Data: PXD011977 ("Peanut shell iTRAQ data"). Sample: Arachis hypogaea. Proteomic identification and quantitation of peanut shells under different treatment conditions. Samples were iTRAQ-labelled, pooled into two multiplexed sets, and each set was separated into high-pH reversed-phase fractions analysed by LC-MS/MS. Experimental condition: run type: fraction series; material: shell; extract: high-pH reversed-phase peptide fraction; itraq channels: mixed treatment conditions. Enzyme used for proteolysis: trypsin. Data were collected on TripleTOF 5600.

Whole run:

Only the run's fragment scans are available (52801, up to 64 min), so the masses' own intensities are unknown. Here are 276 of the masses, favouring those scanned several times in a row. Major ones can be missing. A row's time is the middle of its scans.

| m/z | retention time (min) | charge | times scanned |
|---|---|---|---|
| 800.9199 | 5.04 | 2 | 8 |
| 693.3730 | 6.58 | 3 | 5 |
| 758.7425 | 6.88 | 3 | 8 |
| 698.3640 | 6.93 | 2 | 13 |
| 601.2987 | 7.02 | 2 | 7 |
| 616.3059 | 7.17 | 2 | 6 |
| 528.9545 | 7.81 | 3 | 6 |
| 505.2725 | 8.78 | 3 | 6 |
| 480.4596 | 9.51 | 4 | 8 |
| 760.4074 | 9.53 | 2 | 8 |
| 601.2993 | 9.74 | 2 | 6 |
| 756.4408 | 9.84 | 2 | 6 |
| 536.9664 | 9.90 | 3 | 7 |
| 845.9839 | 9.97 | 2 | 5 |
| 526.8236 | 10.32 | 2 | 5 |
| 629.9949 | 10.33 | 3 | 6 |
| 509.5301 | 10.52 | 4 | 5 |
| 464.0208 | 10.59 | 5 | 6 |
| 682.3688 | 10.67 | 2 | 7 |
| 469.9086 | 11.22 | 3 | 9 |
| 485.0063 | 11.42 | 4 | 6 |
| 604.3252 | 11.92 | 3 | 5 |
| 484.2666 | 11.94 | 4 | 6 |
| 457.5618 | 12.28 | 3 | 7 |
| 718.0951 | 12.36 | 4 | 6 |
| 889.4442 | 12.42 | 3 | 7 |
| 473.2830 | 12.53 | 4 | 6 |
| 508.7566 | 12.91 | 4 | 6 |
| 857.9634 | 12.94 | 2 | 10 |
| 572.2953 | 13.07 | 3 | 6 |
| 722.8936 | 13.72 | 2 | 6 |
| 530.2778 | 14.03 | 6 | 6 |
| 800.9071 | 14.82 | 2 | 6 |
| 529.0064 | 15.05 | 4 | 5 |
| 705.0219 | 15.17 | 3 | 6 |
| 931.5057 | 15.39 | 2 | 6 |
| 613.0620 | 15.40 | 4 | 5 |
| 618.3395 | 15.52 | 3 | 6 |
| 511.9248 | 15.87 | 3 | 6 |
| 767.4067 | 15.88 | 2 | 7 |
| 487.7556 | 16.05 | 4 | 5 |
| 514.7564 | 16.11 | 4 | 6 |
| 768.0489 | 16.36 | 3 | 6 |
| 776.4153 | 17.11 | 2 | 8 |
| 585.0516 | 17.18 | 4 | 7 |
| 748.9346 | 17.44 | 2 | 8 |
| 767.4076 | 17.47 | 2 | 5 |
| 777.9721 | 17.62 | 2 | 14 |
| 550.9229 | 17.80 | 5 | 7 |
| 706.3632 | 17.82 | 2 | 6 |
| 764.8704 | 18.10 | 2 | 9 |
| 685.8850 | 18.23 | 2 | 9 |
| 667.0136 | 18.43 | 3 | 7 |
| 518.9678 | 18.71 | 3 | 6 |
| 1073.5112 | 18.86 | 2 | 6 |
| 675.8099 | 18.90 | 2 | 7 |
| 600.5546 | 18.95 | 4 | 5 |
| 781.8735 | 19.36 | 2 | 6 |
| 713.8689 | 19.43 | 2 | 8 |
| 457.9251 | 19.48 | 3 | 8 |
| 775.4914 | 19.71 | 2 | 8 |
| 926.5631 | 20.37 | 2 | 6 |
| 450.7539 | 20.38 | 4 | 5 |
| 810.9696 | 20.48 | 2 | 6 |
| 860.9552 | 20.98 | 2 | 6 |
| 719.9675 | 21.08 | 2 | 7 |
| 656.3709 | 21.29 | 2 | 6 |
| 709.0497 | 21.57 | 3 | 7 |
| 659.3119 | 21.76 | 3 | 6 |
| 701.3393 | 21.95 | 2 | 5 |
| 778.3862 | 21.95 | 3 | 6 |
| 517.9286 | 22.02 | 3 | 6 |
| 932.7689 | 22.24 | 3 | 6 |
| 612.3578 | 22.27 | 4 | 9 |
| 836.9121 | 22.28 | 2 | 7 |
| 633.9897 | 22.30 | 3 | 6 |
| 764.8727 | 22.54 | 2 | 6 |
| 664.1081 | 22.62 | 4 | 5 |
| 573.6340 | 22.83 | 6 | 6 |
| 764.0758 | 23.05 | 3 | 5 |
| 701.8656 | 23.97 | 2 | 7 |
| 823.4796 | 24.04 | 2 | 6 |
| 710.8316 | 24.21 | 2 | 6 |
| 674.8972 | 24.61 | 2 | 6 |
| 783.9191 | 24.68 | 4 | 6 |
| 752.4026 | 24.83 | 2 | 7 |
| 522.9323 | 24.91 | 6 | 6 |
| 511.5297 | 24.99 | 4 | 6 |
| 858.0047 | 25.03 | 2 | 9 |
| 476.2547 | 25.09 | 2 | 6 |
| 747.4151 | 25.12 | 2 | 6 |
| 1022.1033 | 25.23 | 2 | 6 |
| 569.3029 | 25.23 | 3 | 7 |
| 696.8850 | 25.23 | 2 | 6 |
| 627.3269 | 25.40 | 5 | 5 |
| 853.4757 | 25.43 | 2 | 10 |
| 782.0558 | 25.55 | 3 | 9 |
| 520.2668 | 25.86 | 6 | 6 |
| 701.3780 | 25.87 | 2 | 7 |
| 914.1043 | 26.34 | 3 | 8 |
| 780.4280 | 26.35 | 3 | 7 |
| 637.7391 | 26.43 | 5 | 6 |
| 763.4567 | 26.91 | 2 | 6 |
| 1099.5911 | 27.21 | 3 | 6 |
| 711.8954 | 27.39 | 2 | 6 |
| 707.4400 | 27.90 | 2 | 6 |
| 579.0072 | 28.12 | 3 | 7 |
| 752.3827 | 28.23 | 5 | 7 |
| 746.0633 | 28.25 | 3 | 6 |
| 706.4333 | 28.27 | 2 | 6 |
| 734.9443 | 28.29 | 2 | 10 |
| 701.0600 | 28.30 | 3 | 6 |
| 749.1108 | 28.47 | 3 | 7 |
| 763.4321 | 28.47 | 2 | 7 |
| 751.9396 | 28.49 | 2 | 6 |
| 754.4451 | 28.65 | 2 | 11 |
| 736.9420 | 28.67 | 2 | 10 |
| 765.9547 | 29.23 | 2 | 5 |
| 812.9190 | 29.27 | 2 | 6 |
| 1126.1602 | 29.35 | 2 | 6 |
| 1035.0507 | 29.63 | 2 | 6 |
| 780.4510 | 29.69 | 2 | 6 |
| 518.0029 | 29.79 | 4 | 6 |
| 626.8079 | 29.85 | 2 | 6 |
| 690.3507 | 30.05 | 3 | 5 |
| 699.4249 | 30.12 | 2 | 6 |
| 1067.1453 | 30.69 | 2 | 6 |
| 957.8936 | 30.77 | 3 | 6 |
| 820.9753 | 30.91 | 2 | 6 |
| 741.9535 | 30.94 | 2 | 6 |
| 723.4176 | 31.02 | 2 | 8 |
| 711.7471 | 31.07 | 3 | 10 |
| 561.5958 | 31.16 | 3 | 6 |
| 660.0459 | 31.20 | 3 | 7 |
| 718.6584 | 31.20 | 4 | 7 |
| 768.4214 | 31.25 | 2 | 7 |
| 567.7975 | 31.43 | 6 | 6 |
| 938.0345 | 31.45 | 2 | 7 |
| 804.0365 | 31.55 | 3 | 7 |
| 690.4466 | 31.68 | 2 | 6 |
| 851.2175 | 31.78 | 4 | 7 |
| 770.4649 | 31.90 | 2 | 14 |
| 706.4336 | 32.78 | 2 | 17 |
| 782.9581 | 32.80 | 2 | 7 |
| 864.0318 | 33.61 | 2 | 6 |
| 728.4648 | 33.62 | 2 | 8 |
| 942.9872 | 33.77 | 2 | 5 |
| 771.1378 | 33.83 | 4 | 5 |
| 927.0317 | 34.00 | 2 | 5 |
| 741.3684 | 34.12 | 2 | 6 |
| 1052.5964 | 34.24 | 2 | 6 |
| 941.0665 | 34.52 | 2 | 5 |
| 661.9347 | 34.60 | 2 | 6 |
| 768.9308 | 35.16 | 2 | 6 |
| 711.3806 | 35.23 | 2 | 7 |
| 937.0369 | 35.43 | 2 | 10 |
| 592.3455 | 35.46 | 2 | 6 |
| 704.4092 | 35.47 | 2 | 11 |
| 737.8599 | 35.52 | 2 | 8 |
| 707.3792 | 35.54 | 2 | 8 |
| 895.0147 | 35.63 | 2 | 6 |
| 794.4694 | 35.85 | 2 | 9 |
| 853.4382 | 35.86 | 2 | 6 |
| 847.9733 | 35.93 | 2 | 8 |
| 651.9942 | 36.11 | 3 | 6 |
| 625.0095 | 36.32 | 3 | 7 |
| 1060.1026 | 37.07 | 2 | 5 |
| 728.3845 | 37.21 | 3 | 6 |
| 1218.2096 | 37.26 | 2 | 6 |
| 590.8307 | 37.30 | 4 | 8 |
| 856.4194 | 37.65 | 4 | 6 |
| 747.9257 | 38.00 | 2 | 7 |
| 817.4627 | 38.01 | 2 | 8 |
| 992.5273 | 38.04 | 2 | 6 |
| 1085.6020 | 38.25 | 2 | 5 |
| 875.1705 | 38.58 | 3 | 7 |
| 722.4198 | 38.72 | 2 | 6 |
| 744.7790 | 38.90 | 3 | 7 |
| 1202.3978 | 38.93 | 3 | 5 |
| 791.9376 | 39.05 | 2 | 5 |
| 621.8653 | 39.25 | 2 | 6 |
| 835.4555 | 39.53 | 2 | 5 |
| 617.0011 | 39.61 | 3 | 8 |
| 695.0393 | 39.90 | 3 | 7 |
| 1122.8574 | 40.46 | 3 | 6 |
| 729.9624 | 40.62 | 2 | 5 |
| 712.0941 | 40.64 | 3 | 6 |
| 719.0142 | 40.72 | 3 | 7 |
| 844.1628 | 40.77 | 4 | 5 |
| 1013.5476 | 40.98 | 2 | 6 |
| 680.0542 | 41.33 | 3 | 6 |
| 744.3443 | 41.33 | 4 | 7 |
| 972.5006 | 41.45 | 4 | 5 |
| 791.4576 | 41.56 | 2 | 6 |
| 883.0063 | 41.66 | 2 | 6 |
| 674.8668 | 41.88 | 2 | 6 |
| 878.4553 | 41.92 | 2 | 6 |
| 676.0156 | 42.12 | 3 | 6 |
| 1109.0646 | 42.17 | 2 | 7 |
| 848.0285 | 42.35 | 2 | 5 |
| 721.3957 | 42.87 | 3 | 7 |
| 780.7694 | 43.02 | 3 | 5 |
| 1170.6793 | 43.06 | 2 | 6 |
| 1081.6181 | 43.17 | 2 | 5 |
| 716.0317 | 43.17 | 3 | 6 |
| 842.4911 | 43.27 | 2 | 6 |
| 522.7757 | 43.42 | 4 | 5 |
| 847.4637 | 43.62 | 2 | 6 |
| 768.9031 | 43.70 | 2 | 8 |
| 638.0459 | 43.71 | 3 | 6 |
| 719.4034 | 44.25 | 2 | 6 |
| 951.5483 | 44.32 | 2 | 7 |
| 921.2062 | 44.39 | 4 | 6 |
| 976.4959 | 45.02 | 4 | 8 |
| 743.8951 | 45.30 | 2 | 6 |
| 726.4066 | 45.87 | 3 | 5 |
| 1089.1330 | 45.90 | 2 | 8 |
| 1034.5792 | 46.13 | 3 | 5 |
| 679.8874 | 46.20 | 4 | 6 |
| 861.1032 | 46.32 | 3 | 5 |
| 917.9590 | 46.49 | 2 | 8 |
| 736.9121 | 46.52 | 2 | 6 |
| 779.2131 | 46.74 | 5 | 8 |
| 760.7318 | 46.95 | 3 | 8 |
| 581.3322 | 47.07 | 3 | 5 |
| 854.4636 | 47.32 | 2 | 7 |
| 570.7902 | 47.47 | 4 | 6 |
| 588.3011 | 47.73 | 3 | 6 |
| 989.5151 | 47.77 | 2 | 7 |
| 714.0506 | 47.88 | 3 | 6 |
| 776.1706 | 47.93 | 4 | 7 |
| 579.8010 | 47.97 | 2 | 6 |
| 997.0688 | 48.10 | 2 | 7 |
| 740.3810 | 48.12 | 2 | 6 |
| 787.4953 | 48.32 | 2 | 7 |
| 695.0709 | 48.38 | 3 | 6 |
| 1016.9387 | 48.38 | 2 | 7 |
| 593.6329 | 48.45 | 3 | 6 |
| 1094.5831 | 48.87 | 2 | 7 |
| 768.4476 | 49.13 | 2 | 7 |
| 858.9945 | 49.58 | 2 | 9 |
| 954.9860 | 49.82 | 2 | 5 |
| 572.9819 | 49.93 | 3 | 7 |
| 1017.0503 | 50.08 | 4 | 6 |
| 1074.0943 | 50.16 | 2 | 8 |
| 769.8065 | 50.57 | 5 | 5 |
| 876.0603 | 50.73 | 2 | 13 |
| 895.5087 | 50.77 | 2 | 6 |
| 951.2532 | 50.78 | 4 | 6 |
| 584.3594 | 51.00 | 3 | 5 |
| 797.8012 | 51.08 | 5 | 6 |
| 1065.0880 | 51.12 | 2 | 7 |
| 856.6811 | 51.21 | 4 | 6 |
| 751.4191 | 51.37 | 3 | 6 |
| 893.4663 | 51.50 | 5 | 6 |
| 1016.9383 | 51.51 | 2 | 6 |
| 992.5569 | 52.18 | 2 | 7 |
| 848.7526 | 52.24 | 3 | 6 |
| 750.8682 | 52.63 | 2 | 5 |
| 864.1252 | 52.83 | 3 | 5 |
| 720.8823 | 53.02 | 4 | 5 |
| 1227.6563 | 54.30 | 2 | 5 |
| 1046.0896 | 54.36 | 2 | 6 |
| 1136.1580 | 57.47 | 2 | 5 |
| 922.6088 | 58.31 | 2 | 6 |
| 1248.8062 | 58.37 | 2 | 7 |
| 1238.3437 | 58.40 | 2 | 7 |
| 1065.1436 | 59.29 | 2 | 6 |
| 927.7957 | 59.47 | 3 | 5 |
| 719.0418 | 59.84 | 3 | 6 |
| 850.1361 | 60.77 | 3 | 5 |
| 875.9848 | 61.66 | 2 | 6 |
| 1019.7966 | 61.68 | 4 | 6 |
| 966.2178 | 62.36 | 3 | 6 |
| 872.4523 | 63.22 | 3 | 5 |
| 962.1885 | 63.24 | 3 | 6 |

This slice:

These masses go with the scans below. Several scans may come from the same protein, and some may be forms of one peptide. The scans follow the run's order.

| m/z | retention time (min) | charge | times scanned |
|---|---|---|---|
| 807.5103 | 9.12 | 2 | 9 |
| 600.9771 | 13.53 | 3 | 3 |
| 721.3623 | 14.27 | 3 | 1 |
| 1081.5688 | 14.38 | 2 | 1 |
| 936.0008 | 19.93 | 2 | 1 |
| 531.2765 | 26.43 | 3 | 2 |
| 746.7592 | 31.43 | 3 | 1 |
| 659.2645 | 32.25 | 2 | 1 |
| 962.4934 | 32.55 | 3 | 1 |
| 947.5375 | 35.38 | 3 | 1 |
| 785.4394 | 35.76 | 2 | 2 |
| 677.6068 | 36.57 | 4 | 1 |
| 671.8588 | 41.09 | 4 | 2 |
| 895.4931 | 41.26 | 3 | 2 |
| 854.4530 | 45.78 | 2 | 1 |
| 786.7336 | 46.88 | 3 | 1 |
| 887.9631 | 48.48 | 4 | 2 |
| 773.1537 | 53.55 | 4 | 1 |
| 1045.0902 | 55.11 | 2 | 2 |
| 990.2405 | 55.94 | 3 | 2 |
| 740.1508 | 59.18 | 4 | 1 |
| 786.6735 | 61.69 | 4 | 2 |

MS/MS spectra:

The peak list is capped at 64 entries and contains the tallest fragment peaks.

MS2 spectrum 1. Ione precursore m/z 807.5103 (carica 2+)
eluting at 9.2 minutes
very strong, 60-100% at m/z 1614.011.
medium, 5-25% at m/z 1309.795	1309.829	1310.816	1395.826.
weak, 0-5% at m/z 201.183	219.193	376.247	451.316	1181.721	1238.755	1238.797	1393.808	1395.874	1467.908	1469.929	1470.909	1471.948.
Top hit: [+304.2054]-ASRSRITSK[+304.2054] (60%); anything else (40%)
Protein: Uncharacterized protein (Ahy_A07g035799, A0A445CEF8), if the peptide is right
Matched peaks: 376.247: b1; 1238.755: y8; 451.316: y1

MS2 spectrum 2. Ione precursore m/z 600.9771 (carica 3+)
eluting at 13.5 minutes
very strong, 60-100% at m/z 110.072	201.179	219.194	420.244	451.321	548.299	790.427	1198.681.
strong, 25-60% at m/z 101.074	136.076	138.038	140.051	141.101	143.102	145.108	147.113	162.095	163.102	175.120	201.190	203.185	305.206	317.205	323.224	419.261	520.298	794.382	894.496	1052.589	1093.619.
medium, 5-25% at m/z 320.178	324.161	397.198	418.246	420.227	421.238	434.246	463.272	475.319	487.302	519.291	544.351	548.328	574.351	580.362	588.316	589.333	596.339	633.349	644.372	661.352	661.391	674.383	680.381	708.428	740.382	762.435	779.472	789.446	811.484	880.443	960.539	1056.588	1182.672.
Top hit: [+304.2054]-NELELGTC[+57.0215]EK[+304.2054] (99%)
Protein: Glycoside hydrolase family 5 domain-containing protein (Ahy_A02g005385, A0A445E6U9)
Matched peaks: 790.427: b4; 451.321: y1; 548.299: b2; 419.261: b1; 520.298: a2; 580.362: y2; 960.539: b6; 740.382: y3; 880.443: y5-H2O; 661.391: b3; 762.435: a4

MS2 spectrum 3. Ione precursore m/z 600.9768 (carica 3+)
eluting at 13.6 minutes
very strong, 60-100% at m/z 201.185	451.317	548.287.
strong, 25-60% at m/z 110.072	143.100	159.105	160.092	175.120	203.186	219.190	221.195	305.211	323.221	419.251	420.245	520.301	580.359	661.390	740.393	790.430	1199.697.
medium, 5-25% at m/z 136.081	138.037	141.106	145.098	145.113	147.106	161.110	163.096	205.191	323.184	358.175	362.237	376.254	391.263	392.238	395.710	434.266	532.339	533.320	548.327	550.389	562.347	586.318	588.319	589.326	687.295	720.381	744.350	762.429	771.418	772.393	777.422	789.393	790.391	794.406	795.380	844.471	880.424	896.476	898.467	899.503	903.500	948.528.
The same precursor as scan 2 and at about the same time. Shared peaks include that scan's b1, b3, b4, y1, y2 and y3.
Top hit: [+304.2054]-NELELGTC[+57.0215]EK[+304.2054] (98%)
Protein: Glycoside hydrolase family 5 domain-containing protein (Ahy_A02g005385, A0A445E6U9)
Matched peaks: 451.317: y1; 661.390: b3; 419.251: b1; 790.430: b4; 520.301: a2; 305.211: cleaved tag; 580.359: y2; 740.393: y3; 898.467: y5; 562.347: y2-H2O; 903.500: b5; 762.429: a4; 391.263: a1

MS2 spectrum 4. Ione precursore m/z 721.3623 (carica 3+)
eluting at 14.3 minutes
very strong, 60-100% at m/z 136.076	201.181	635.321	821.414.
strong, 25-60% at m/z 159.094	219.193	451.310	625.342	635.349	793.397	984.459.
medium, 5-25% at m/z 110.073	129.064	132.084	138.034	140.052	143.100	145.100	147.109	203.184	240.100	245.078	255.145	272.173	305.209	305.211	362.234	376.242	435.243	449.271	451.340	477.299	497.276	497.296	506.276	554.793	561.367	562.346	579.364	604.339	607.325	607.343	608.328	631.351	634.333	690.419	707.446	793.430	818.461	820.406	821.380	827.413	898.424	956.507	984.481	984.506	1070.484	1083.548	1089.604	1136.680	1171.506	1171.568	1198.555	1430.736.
Top hit: [+304.2054]-GSGEWYVDEQQQK[+304.2054] (99%)
Protein: Uncharacterized protein (Ahy_A01g003836, A0A445EU15)
Matched peaks: 635.321: b4; 821.414: b5; 136.076: immonium Y; 451.310: y1; 159.094: immonium W; 562.346: y2-NH3; 984.481: b6; 305.211: cleaved tag; 607.343: a4; 561.367: y2-H2O; 362.234: b1; 1083.548: b7; 449.271: b2; 690.419: y3-NH3; 1198.555: b8; 820.406: y10-NH3++; 818.461: y4-NH3; 707.446: y3

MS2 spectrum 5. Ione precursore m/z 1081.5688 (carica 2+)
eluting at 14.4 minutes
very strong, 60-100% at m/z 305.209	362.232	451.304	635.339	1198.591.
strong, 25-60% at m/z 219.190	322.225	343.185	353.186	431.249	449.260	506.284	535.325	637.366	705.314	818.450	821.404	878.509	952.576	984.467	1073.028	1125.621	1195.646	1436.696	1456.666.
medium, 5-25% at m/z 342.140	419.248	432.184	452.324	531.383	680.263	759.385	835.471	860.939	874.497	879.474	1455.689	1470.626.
The same neutral mass as scan 4, at another charge and at about the same time. The peaks in common include that scan's b1, b2, b5 and b6.
Top hit: [+304.2054]-GSGEWYVDEQQQK[+304.2054] (99%)
Protein: Uncharacterized protein (Ahy_A01g003836, A0A445EU15)
Matched peaks: 1198.591: b8; 305.209: cleaved tag; 362.232: b1; 635.339: b4; 984.467: b6; 1073.028: precursor-NH3++; 506.284: b3; 449.260: b2; 821.404: b5; 818.450: y4-NH3; 431.249: b2-H2O; 1455.689: b10

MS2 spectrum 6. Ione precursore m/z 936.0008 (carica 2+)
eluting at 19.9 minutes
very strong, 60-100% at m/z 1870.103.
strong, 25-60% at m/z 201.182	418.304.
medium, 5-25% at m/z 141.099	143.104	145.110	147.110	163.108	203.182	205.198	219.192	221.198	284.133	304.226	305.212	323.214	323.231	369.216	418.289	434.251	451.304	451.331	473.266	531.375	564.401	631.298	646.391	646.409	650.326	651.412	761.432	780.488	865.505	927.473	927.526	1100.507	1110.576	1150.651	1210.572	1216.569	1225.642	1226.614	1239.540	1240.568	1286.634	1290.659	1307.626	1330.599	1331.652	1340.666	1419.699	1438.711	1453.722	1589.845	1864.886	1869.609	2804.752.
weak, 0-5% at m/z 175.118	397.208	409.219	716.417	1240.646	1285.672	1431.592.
Top hit: [+304.2054]-LLDDSNESELK[+304.2054] (99%)
Protein: Glycosyltransferase (Ahy_A03g014487, A0A445DY27)
Matched peaks: 418.304: b1; 1453.722: y10; 1307.626: b9; 305.212: cleaved tag; 761.432: b4; 1225.642: y8; 564.401: y2; 646.409: b3; 1340.666: y9; 531.375: b2; 1110.576: y7; 780.488: y4

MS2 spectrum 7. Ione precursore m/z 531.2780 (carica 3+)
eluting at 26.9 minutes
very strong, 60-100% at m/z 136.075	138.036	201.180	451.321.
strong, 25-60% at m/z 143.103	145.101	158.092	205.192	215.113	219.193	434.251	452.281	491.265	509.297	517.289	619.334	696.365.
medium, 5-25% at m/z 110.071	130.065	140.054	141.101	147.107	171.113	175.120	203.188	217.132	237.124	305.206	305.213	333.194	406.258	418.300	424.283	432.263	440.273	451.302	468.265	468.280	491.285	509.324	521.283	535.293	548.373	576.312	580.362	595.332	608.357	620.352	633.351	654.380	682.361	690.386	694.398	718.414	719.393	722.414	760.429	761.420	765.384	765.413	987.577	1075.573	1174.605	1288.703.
Top hit: [+304.2054]-ETFTLTYVTGR (99%)
Protein: Uncharacterized protein (Ahy_A07g033568, A0A445C9V3)
Matched peaks: 136.075: immonium Y; 434.251: b1; 215.113: y2-NH3; 517.289: b2-H2O; 158.092: y1-NH3; 696.365: y6; 305.213: cleaved tag; 535.293: b2; 175.120: y1; 406.258: a1; 333.194: y3; 432.263: y4; 654.380: a3; 765.413: b4-H2O; 682.361: b3

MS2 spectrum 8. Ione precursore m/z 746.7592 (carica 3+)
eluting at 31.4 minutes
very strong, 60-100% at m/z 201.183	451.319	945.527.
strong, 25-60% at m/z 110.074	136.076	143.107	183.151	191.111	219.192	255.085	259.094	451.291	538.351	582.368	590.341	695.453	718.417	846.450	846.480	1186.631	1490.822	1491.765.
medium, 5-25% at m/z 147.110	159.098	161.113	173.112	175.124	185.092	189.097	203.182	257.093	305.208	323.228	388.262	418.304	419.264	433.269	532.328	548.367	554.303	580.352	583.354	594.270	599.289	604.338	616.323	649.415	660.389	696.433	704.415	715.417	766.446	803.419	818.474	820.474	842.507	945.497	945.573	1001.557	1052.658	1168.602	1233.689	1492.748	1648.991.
Top hit: [+304.2054]-QVQGEVPGSPIFIMK[+304.2054] (99%)
Protein: Uncharacterized protein (Ahy_A07g033568, A0A445C9V3)
Matched peaks: 451.319: y1; 945.527: b6; 846.450: b5; 582.368: y2; 1186.631: b9; 695.453: y3; 590.341: y8-NH3++; 660.389: b3; 1052.658: y6; 433.269: b1; 842.507: y4

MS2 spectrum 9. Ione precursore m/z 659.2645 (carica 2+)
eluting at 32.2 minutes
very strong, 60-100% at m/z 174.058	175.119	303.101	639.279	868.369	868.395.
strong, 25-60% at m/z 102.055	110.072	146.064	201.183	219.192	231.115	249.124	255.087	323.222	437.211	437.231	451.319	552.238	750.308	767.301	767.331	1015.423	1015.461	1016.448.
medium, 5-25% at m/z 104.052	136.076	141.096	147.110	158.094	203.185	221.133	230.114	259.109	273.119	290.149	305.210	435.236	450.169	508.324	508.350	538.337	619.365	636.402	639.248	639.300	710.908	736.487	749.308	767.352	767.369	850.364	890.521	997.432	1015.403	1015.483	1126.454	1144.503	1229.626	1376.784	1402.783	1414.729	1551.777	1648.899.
Top hit: [+42.0106]-MEFTQSDFDR (99%)
Protein: Mitochondrial import receptor subunit TOM20 (Ahy_A10g050602, A0A445B9X9)
Matched peaks: 639.279: y5; 868.369: y7; 303.101: b2; 175.119: y1; 174.058: b1; 437.211: y3; 146.064: a1; 767.331: y6; 1015.461: y8; 249.124: int(FT); 750.308: y6-NH3; 231.115: int(FT-H2O); 102.055: immonium E; 552.238: y4; 104.052: immonium M; 273.119: y2-NH3; 290.149: y2; 450.169: b3; 158.094: y1-NH3; 230.114: int(TQ); 1144.503: y9; 850.364: y7-H2O; 749.308: y6-H2O; 997.432: y8-H2O

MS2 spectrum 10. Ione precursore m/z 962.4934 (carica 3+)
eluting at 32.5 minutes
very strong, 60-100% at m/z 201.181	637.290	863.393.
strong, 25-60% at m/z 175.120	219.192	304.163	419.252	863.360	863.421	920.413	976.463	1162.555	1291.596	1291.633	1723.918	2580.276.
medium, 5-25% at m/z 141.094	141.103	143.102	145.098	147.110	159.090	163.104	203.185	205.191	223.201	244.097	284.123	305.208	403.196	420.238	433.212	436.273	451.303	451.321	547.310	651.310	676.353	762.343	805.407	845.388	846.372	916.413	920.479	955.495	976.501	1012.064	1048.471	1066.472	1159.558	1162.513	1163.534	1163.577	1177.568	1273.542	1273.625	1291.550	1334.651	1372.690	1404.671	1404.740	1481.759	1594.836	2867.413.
Top hit: [+304.2054]-NQEEDEK[+304.2054]LEWLPEGFEER (99%)
Protein: Glycosyltransferase (Ahy_A03g014487, A0A445DY27)
Matched peaks: 863.393: y7; 637.290: y5; 920.413: b5; 175.120: y1; 1291.596: y10; 976.463: y8; 1291.633: b16++; 1162.555: y9; 1723.918: b9; 419.252: b1; 304.163: y2; 305.208: cleaved tag; 1481.759: b7; 805.407: b4; 547.310: b2; 676.353: b3; 284.123: int(PEG); 1404.671: y11; 845.388: y7-H2O; 1594.836: b8; 846.372: y7-NH3; 159.090: immonium W; 433.212: y3; 955.495: b10++

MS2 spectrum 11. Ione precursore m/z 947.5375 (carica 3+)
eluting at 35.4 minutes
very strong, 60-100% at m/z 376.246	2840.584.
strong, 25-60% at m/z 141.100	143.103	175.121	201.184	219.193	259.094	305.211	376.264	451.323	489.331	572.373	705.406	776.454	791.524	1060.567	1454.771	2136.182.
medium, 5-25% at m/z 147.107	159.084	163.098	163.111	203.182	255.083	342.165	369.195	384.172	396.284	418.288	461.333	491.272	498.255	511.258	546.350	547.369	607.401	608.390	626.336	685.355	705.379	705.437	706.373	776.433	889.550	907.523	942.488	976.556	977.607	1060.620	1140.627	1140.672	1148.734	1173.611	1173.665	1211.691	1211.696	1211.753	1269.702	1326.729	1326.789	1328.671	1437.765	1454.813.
Top hit: [+304.2054]-ALTN[+0.9840]AIGNLNVQDAYADALRK[+304.2054] (90%)
Protein: Alpha-1,4 glucan phosphorylase (Ahy_B01g051884, A0A445AN05)
Matched peaks: 376.246: b1; 451.323: y1; 776.454: b5; 305.211: cleaved tag; 705.406: b4; 2136.182: y17; 489.331: b2; 572.373: b3-H2O; 1454.771: y10; 1437.765: y10-NH3; 1269.702: b10-H2O; 977.607: y6; 1140.672: y7; 1211.696: y8; 1326.729: y9; 889.550: y5-NH3; 461.333: a2; 1173.665: b9

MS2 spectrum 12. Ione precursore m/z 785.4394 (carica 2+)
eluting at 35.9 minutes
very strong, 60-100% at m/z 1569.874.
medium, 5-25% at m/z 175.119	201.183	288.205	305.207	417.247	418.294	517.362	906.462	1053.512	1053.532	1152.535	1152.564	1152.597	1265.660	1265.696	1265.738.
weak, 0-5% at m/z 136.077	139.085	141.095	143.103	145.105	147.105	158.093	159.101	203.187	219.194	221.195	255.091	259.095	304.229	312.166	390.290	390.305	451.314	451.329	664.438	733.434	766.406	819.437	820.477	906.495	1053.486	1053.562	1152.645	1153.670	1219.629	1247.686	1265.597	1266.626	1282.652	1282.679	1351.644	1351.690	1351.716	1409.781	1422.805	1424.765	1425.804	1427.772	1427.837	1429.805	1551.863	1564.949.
Top hit: [+304.2054]-LVFSSSLDELR (99%)
Protein: Uncharacterized protein (Ahy_B06g086101, A0A444YWS5)
Matched peaks: 1569.874: precursor; 1152.597: y10; 418.294: b1; 417.247: y3; 288.205: y2; 517.362: b2; 1053.512: y9; 175.119: y1; 906.462: y8; 664.438: b3; 390.305: a1; 819.437: y7; 158.093: y1-NH3; 1282.679: b9; 820.477: b5-H2O

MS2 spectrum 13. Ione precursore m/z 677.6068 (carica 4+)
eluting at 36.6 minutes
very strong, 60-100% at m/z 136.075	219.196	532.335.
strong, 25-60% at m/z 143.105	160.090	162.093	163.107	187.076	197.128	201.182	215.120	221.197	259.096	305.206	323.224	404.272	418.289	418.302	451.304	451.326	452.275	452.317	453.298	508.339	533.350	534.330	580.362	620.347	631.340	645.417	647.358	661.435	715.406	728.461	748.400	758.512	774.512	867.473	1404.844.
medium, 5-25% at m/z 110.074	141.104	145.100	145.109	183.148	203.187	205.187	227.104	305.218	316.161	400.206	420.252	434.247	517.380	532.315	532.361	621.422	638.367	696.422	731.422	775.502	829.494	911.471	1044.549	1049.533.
Top hit: [+304.2054]-FVSPGSEGEGSPVSILEVHYVGR via the M+1 peak (40%); anything else (60%)
Protein: Uncharacterized protein (Ahy_B06g086101, A0A444YWS5), if the peptide is right
Matched peaks: 136.075: immonium Y; 631.340: y5; 452.275: b1; 748.400: y14-NH3++; 110.074: immonium H

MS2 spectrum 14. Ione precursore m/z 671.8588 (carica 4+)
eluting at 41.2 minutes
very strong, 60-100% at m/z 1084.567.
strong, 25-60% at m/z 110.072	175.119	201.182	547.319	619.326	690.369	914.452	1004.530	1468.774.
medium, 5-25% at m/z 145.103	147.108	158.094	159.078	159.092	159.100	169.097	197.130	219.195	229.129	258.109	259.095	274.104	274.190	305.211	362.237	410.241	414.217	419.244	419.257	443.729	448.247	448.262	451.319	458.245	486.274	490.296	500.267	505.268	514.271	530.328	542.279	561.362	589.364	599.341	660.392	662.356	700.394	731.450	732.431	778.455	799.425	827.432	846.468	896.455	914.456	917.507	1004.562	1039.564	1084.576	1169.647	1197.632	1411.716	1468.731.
Top hit: [+304.2054]-GQEAHSLGLVDGLVSADALVTTAR (99%)
Protein: Uncharacterized protein (Ahy_B01g055664, A0A445AWT5)
Matched peaks: 1084.567: b8; 175.119: y1; 547.319: y5; 1004.530: y10; 690.369: b4; 619.326: b3; 110.072: immonium H; 1468.774: b12; 1169.647: b21++; 1197.632: b9; 414.217: b5++; 490.296: b2; 599.341: b9++; 896.455: b6-H2O; 660.392: y6; 846.468: y8; 448.247: y4; 158.094: y1-NH3; 731.450: y7; 305.211: cleaved tag; 229.129: y2-NH3; 274.104: int(SAD); 914.456: b6; 505.268: b7-H2O++; 827.432: b5; 514.271: b7++; 362.237: b1; 917.507: y9; 258.109: int(QE)

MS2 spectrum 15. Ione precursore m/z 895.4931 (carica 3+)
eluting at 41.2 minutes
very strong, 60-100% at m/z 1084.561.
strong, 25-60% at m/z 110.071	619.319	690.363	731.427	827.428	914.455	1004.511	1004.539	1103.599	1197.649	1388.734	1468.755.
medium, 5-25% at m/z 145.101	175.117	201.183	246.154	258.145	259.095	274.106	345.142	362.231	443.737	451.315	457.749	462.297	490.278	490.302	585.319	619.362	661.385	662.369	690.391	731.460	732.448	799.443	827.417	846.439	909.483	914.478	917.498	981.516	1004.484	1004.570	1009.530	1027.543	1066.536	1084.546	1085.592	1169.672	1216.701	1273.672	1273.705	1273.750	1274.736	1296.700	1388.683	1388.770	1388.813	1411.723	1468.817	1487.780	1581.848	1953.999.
Same neutral mass as scan 14, in a different charge state and at about the same time. Recurring here: that scan's b5, b6, b8, b9, b12, y1, y9 and y10.
Top hit: [+304.2054]-GQEAHSLGLVDGLVSADALVTTAR (99%)
Protein: Uncharacterized protein (Ahy_B01g055664, A0A445AWT5)
Matched peaks: 1084.561: b8; 1103.599: y11; 914.455: b6; 690.363: b4; 1004.539: y10; 619.319: b3; 1388.734: y14; 110.071: immonium H; 827.428: b5; 1197.649: b9; 1468.755: b12; 1004.511: b18-NH3++; 731.427: y7; 1273.705: y13; 1085.592: y11-H2O; 917.498: y9; 1411.723: b11; 175.117: y1; 1027.543: b7; 1009.530: b7-H2O; 362.231: b1; 1487.780: y15; 1296.700: b10; 1581.848: b13; 662.369: a4; 1066.536: b8-H2O; 258.145: int(SLG); 1953.999: b17; 462.297: a2; 246.154: y2; 1216.701: y12

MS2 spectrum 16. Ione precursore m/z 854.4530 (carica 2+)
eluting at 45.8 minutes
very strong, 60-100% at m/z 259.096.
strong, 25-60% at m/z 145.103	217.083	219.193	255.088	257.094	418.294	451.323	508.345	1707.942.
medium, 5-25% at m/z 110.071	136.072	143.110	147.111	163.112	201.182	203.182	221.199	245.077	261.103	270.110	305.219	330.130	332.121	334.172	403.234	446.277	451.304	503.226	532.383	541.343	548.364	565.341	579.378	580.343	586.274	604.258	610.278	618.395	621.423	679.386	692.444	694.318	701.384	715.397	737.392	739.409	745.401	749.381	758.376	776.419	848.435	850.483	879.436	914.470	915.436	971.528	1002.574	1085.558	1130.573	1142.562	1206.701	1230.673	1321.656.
Top hit: no peptide assigned

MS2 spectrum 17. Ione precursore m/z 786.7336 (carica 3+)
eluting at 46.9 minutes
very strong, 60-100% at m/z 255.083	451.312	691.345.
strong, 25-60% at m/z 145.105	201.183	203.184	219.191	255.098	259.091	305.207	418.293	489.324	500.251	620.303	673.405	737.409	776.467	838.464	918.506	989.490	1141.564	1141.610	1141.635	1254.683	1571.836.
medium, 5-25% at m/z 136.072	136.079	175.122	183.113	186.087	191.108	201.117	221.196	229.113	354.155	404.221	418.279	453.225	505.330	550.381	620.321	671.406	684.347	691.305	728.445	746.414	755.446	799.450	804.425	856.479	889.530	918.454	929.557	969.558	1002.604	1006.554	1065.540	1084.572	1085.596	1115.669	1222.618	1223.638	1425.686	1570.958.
Top hit: [+304.2054]-IAPSM[+15.9949]LSSDFANLASETQR (99%)
Protein: Ribulose-phosphate 3-epimerase (Ahy_A10g047817, A0A445B3J5)
Matched peaks: 691.345: y6; 418.293: b1; 620.303: y5; 673.405: b4; 989.490: y9; 489.324: b2; 918.454: y8; 1425.686: y13; 1222.618: b9; 175.122: y1; 804.425: y7; 404.221: y3

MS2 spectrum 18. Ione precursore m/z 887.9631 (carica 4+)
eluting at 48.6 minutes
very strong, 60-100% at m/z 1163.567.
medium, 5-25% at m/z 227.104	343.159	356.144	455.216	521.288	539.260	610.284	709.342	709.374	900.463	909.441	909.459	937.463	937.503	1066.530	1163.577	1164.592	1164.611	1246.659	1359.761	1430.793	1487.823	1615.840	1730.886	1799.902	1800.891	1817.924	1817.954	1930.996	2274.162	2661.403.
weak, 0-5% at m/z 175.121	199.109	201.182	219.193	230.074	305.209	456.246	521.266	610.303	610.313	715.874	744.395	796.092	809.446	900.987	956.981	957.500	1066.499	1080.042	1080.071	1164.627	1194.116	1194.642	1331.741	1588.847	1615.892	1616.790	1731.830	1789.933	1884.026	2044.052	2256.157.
Top hit: [+304.2054]-TDSRPSIANLAGENSIIDNLPEEVVANSYR (99%)
Protein: Iso-Ara h3 (Q0GM57)
Matched peaks: 1163.567: y10; 1430.793: b11; 1800.891: b15-NH3; 1930.996: b16; 900.463: b15-H2O++; 1246.659: b9; 356.144: int(PEE); 521.288: b2; 909.459: b15++; 1359.761: b10; 1730.886: b14; 709.374: y6; 937.463: y8; 455.216: int(PEEV); 1799.902: b15-H2O; 227.104: int(PE); 1487.823: b12; 1066.530: y9; 1817.924: b15; 539.260: y4; 343.159: int(IDN); 2256.157: b19-NH3; 199.109: int(PE-CO); 1789.933: a15; 175.121: y1; 957.500: b16-NH3++; 1080.071: b18++; 456.246: int(IIDN); 744.395: b12++; 610.303: y5

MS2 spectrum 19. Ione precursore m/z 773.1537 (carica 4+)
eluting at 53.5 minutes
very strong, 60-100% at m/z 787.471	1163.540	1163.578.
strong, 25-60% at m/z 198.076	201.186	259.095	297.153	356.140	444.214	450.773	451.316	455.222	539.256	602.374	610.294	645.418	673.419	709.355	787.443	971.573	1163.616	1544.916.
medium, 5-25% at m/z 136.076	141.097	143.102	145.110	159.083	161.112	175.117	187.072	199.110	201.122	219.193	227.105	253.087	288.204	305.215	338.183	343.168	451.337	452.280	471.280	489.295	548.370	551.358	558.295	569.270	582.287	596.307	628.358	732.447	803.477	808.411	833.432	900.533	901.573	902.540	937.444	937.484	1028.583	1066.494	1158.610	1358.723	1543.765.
Relative to scan 18, this peptide measures about 459.24 Da lighter. The peaks in common include scan 18's y1, y4, y5, y8 and y10. Moved by the same mass: that scan's b10 to 900.533 (b6 here), b11 to 971.573 (b7 here).
Top hit: [+304.2054]-PSIANLAGENSIIDNLPEEVVANSYR (99%)
Protein: Iso-Ara h3 (Q0GM57)
Matched peaks: 1163.578: y10; 787.471: b5; 610.294: y5; 645.418: a4; 709.355: y6; 673.419: b4; 602.374: b3; 971.573: b7; 539.256: y4; 900.533: b6; 937.484: y8; 1358.723: b11; 471.280: b2-H2O; 489.295: b2; 136.076: immonium Y; 305.215: cleaved tag; 175.117: y1; 582.287: y10++; 338.183: y2

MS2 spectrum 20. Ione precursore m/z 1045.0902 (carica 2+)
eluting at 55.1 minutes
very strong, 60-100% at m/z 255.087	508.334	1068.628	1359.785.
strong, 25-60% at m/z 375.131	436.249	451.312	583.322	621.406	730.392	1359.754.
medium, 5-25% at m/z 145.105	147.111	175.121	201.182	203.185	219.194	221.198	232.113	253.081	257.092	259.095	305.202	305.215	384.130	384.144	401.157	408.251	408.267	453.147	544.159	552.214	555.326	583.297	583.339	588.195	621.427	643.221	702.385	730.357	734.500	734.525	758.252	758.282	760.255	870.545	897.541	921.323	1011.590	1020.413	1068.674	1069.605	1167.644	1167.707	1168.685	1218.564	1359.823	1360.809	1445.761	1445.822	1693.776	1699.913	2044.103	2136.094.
Top hit: [+304.2054]-MFFPYTQAGLLLVER (90%)
Protein: Uncharacterized protein (Ahy_B01g055664, A0A445AWT5)
Matched peaks: 1359.754: y12; 436.249: b1; 730.392: b3; 583.322: b2; 702.385: a3; 175.121: y1; 555.326: a2; 305.215: cleaved tag; 408.251: a1; 870.545: y8

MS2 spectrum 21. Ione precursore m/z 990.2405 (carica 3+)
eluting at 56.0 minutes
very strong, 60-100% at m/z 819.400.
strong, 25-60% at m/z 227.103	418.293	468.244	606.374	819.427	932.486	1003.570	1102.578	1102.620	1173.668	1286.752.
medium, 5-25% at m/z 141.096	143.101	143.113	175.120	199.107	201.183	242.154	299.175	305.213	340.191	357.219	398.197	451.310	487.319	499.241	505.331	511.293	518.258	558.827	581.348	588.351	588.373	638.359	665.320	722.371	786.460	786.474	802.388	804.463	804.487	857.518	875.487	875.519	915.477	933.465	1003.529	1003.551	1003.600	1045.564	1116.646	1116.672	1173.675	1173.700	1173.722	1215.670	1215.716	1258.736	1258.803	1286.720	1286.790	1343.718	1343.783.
Top hit: [+304.2054]-LSTPTAQLGLPELQLGIIPGFGGTQR (95%)
Protein: Uncharacterized protein (Ahy_B01g055664, A0A445AWT5)
Matched peaks: 819.400: y8; 227.103: int(PE); 606.374: b3; 1286.752: b10; 1102.620: y11; 932.486: y9; 418.293: b1; 468.244: int(PELQ); 1003.570: b7; 199.107: int(TP); 1215.670: y12; 875.519: b6; 1343.718: y13; 1045.564: y10; 804.487: b5; 588.373: b3-H2O; 487.319: b2-H2O; 505.331: b2; 802.388: y8-NH3; 175.120: y1; 786.460: b5-H2O; 1173.675: b9; 305.213: cleaved tag; 915.477: y9-NH3; 722.371: y7; 857.518: b6-H2O; 1116.646: b8

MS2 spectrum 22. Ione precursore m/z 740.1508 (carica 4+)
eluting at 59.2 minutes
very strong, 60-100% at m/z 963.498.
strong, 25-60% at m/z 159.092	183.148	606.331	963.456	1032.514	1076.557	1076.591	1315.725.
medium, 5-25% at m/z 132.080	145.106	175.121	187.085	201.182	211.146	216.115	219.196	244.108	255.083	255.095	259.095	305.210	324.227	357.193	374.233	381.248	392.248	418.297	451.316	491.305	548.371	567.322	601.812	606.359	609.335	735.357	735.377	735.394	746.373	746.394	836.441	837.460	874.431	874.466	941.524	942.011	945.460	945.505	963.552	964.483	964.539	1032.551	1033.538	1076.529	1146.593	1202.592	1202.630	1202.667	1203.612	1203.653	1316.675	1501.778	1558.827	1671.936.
Top hit: [+304.2054]-SVN[+0.9840]ELDLPILGWLGLSAQHGTIYR (98%)
Protein: Iso-Ara h3 (Q0GM57)
Matched peaks: 963.498: b6; 1076.591: b7; 1032.514: y9; 159.092: immonium W; 183.148: int(LP-CO); 606.331: b3; 1315.725: y12; 1203.653: b20++; 211.146: int(LP); 244.108: int(GW); 735.377: b4; 1202.630: y11; 1558.827: y14; 609.335: y5; 945.505: y8; 491.305: b2; 746.394: y6; 392.248: b1; 601.812: y11++; 175.121: y1; 941.524: y17++; 324.227: int(LPI); 381.248: int(PILG); 357.193: int(LGW); 216.115: int(GW-CO); 1501.778: y13; 874.466: y7; 836.441: y15++

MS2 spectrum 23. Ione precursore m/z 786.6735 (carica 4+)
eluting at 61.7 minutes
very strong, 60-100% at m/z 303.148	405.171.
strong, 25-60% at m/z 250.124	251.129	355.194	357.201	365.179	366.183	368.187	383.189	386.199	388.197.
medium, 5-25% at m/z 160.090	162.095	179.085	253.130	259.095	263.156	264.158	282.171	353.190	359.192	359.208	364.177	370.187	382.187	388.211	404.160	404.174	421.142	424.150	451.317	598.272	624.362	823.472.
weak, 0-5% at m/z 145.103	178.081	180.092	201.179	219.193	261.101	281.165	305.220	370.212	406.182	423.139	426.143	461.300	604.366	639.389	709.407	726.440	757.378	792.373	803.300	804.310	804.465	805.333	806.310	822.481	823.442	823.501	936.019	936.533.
Top hit: [+304.2054]-VGYPTLTAFTEFLSQFDVPSSTK[+304.2054] (90%)
Protein: Ubiquitin carboxyl-terminal hydrolase (Ahy_A03g016051, A0A445E245)
Matched peaks: 823.472: y5; 624.362: b3; 451.317: y1; 639.389: y3; 726.440: y4; 804.465: b5-H2O; 461.300: b2; 822.481: b5; 709.407: y4-NH3

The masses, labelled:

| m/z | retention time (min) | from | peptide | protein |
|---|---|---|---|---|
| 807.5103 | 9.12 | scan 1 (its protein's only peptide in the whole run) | [+304.2054]-ASRSRITSK[+304.2054] (uncertain) | Uncharacterized protein (A0A445CEF8), if the peptide is right (rests on one peptide) |
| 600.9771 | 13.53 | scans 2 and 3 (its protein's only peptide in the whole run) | [+304.2054]-NELELGTC[+57.0215]EK[+304.2054] | Glycoside hydrolase family 5 domain-containing protein (A0A445E6U9) (rests on one peptide) |
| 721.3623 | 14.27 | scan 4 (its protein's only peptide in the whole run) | [+304.2054]-GSGEWYVDEQQQK[+304.2054] | Uncharacterized protein (A0A445EU15) (rests on one peptide) |
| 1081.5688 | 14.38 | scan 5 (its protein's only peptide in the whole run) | [+304.2054]-GSGEWYVDEQQQK[+304.2054] | Uncharacterized protein (A0A445EU15) (rests on one peptide) |
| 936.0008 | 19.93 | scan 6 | [+304.2054]-LLDDSNESELK[+304.2054] | Glycosyltransferase (A0A445DY27) |
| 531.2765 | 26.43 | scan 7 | [+304.2054]-ETFTLTYVTGR | Uncharacterized protein (A0A445C9V3) |
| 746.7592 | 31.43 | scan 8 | [+304.2054]-QVQGEVPGSPIFIMK[+304.2054] | Uncharacterized protein (A0A445C9V3) |
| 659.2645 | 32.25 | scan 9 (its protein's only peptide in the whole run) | [+42.0106]-MEFTQSDFDR | Mitochondrial import receptor subunit TOM20 (A0A445B9X9) (rests on one peptide) |
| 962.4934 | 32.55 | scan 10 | [+304.2054]-NQEEDEK[+304.2054]LEWLPEGFEER | Glycosyltransferase (A0A445DY27) |
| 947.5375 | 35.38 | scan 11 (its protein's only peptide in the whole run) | [+304.2054]-ALTN[+0.9840]AIGNLNVQDAYADALRK[+304.2054] | Alpha-1,4 glucan phosphorylase (A0A445AN05) (rests on one peptide) |
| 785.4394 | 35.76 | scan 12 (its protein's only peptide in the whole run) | [+304.2054]-LVFSSSLDELR | Uncharacterized protein (A0A444YWS5) (rests on one peptide) |
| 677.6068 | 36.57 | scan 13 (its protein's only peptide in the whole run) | [+304.2054]-FVSPGSEGEGSPVSILEVHYVGR via the M+1 peak (only a guess) | Uncharacterized protein (A0A444YWS5), if the peptide is right (rests on one peptide) |
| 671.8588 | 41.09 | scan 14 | [+304.2054]-GQEAHSLGLVDGLVSADALVTTAR | Uncharacterized protein (A0A445AWT5) |
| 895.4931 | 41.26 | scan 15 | [+304.2054]-GQEAHSLGLVDGLVSADALVTTAR | Uncharacterized protein (A0A445AWT5) |
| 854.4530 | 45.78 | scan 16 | unlabelled | - |
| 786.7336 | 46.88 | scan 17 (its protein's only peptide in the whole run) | [+304.2054]-IAPSM[+15.9949]LSSDFANLASETQR | Ribulose-phosphate 3-epimerase (A0A445B3J5) (rests on one peptide) |
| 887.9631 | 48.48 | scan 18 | [+304.2054]-TDSRPSIANLAGENSIIDNLPEEVVANSYR | Iso-Ara h3 (Q0GM57) |
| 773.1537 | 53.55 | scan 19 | [+304.2054]-PSIANLAGENSIIDNLPEEVVANSYR | Iso-Ara h3 (Q0GM57) |
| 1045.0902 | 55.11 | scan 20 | [+304.2054]-MFFPYTQAGLLLVER | Uncharacterized protein (A0A445AWT5) |
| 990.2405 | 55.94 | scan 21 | [+304.2054]-LSTPTAQLGLPELQLGIIPGFGGTQR | Uncharacterized protein (A0A445AWT5) |
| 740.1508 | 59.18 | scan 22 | [+304.2054]-SVN[+0.9840]ELDLPILGWLGLSAQHGTIYR | Iso-Ara h3 (Q0GM57) |
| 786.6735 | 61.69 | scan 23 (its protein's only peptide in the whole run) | [+304.2054]-VGYPTLTAFTEFLSQFDVPSSTK[+304.2054] | Ubiquitin carboxyl-terminal hydrolase (A0A445E245) (rests on one peptide) |

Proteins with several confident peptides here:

- Scans 6 and 10: 2 peptides of Glycosyltransferase (Ahy_A03g014487, A0A445DY27). These scans cover residues 198-208 and 319-336 of its 479 residues.
- Scans 7 and 8: 2 peptides of Uncharacterized protein (Ahy_A07g033568, A0A445C9V3). These scans cover residues 252-266 and 1738-1748 of its 2263 residues.
- Scans 14, 15, 20 and 21: 3 peptides of Uncharacterized protein (Ahy_B01g055664, A0A445AWT5). These scans cover residues 124-149, 171-194 and 497-511 of its 721 residues.
- Scans 18, 19 and 22: 3 peptides of Iso-Ara h3 (Q0GM57). These scans cover residues 359-382 and 452-481 of its 512 residues.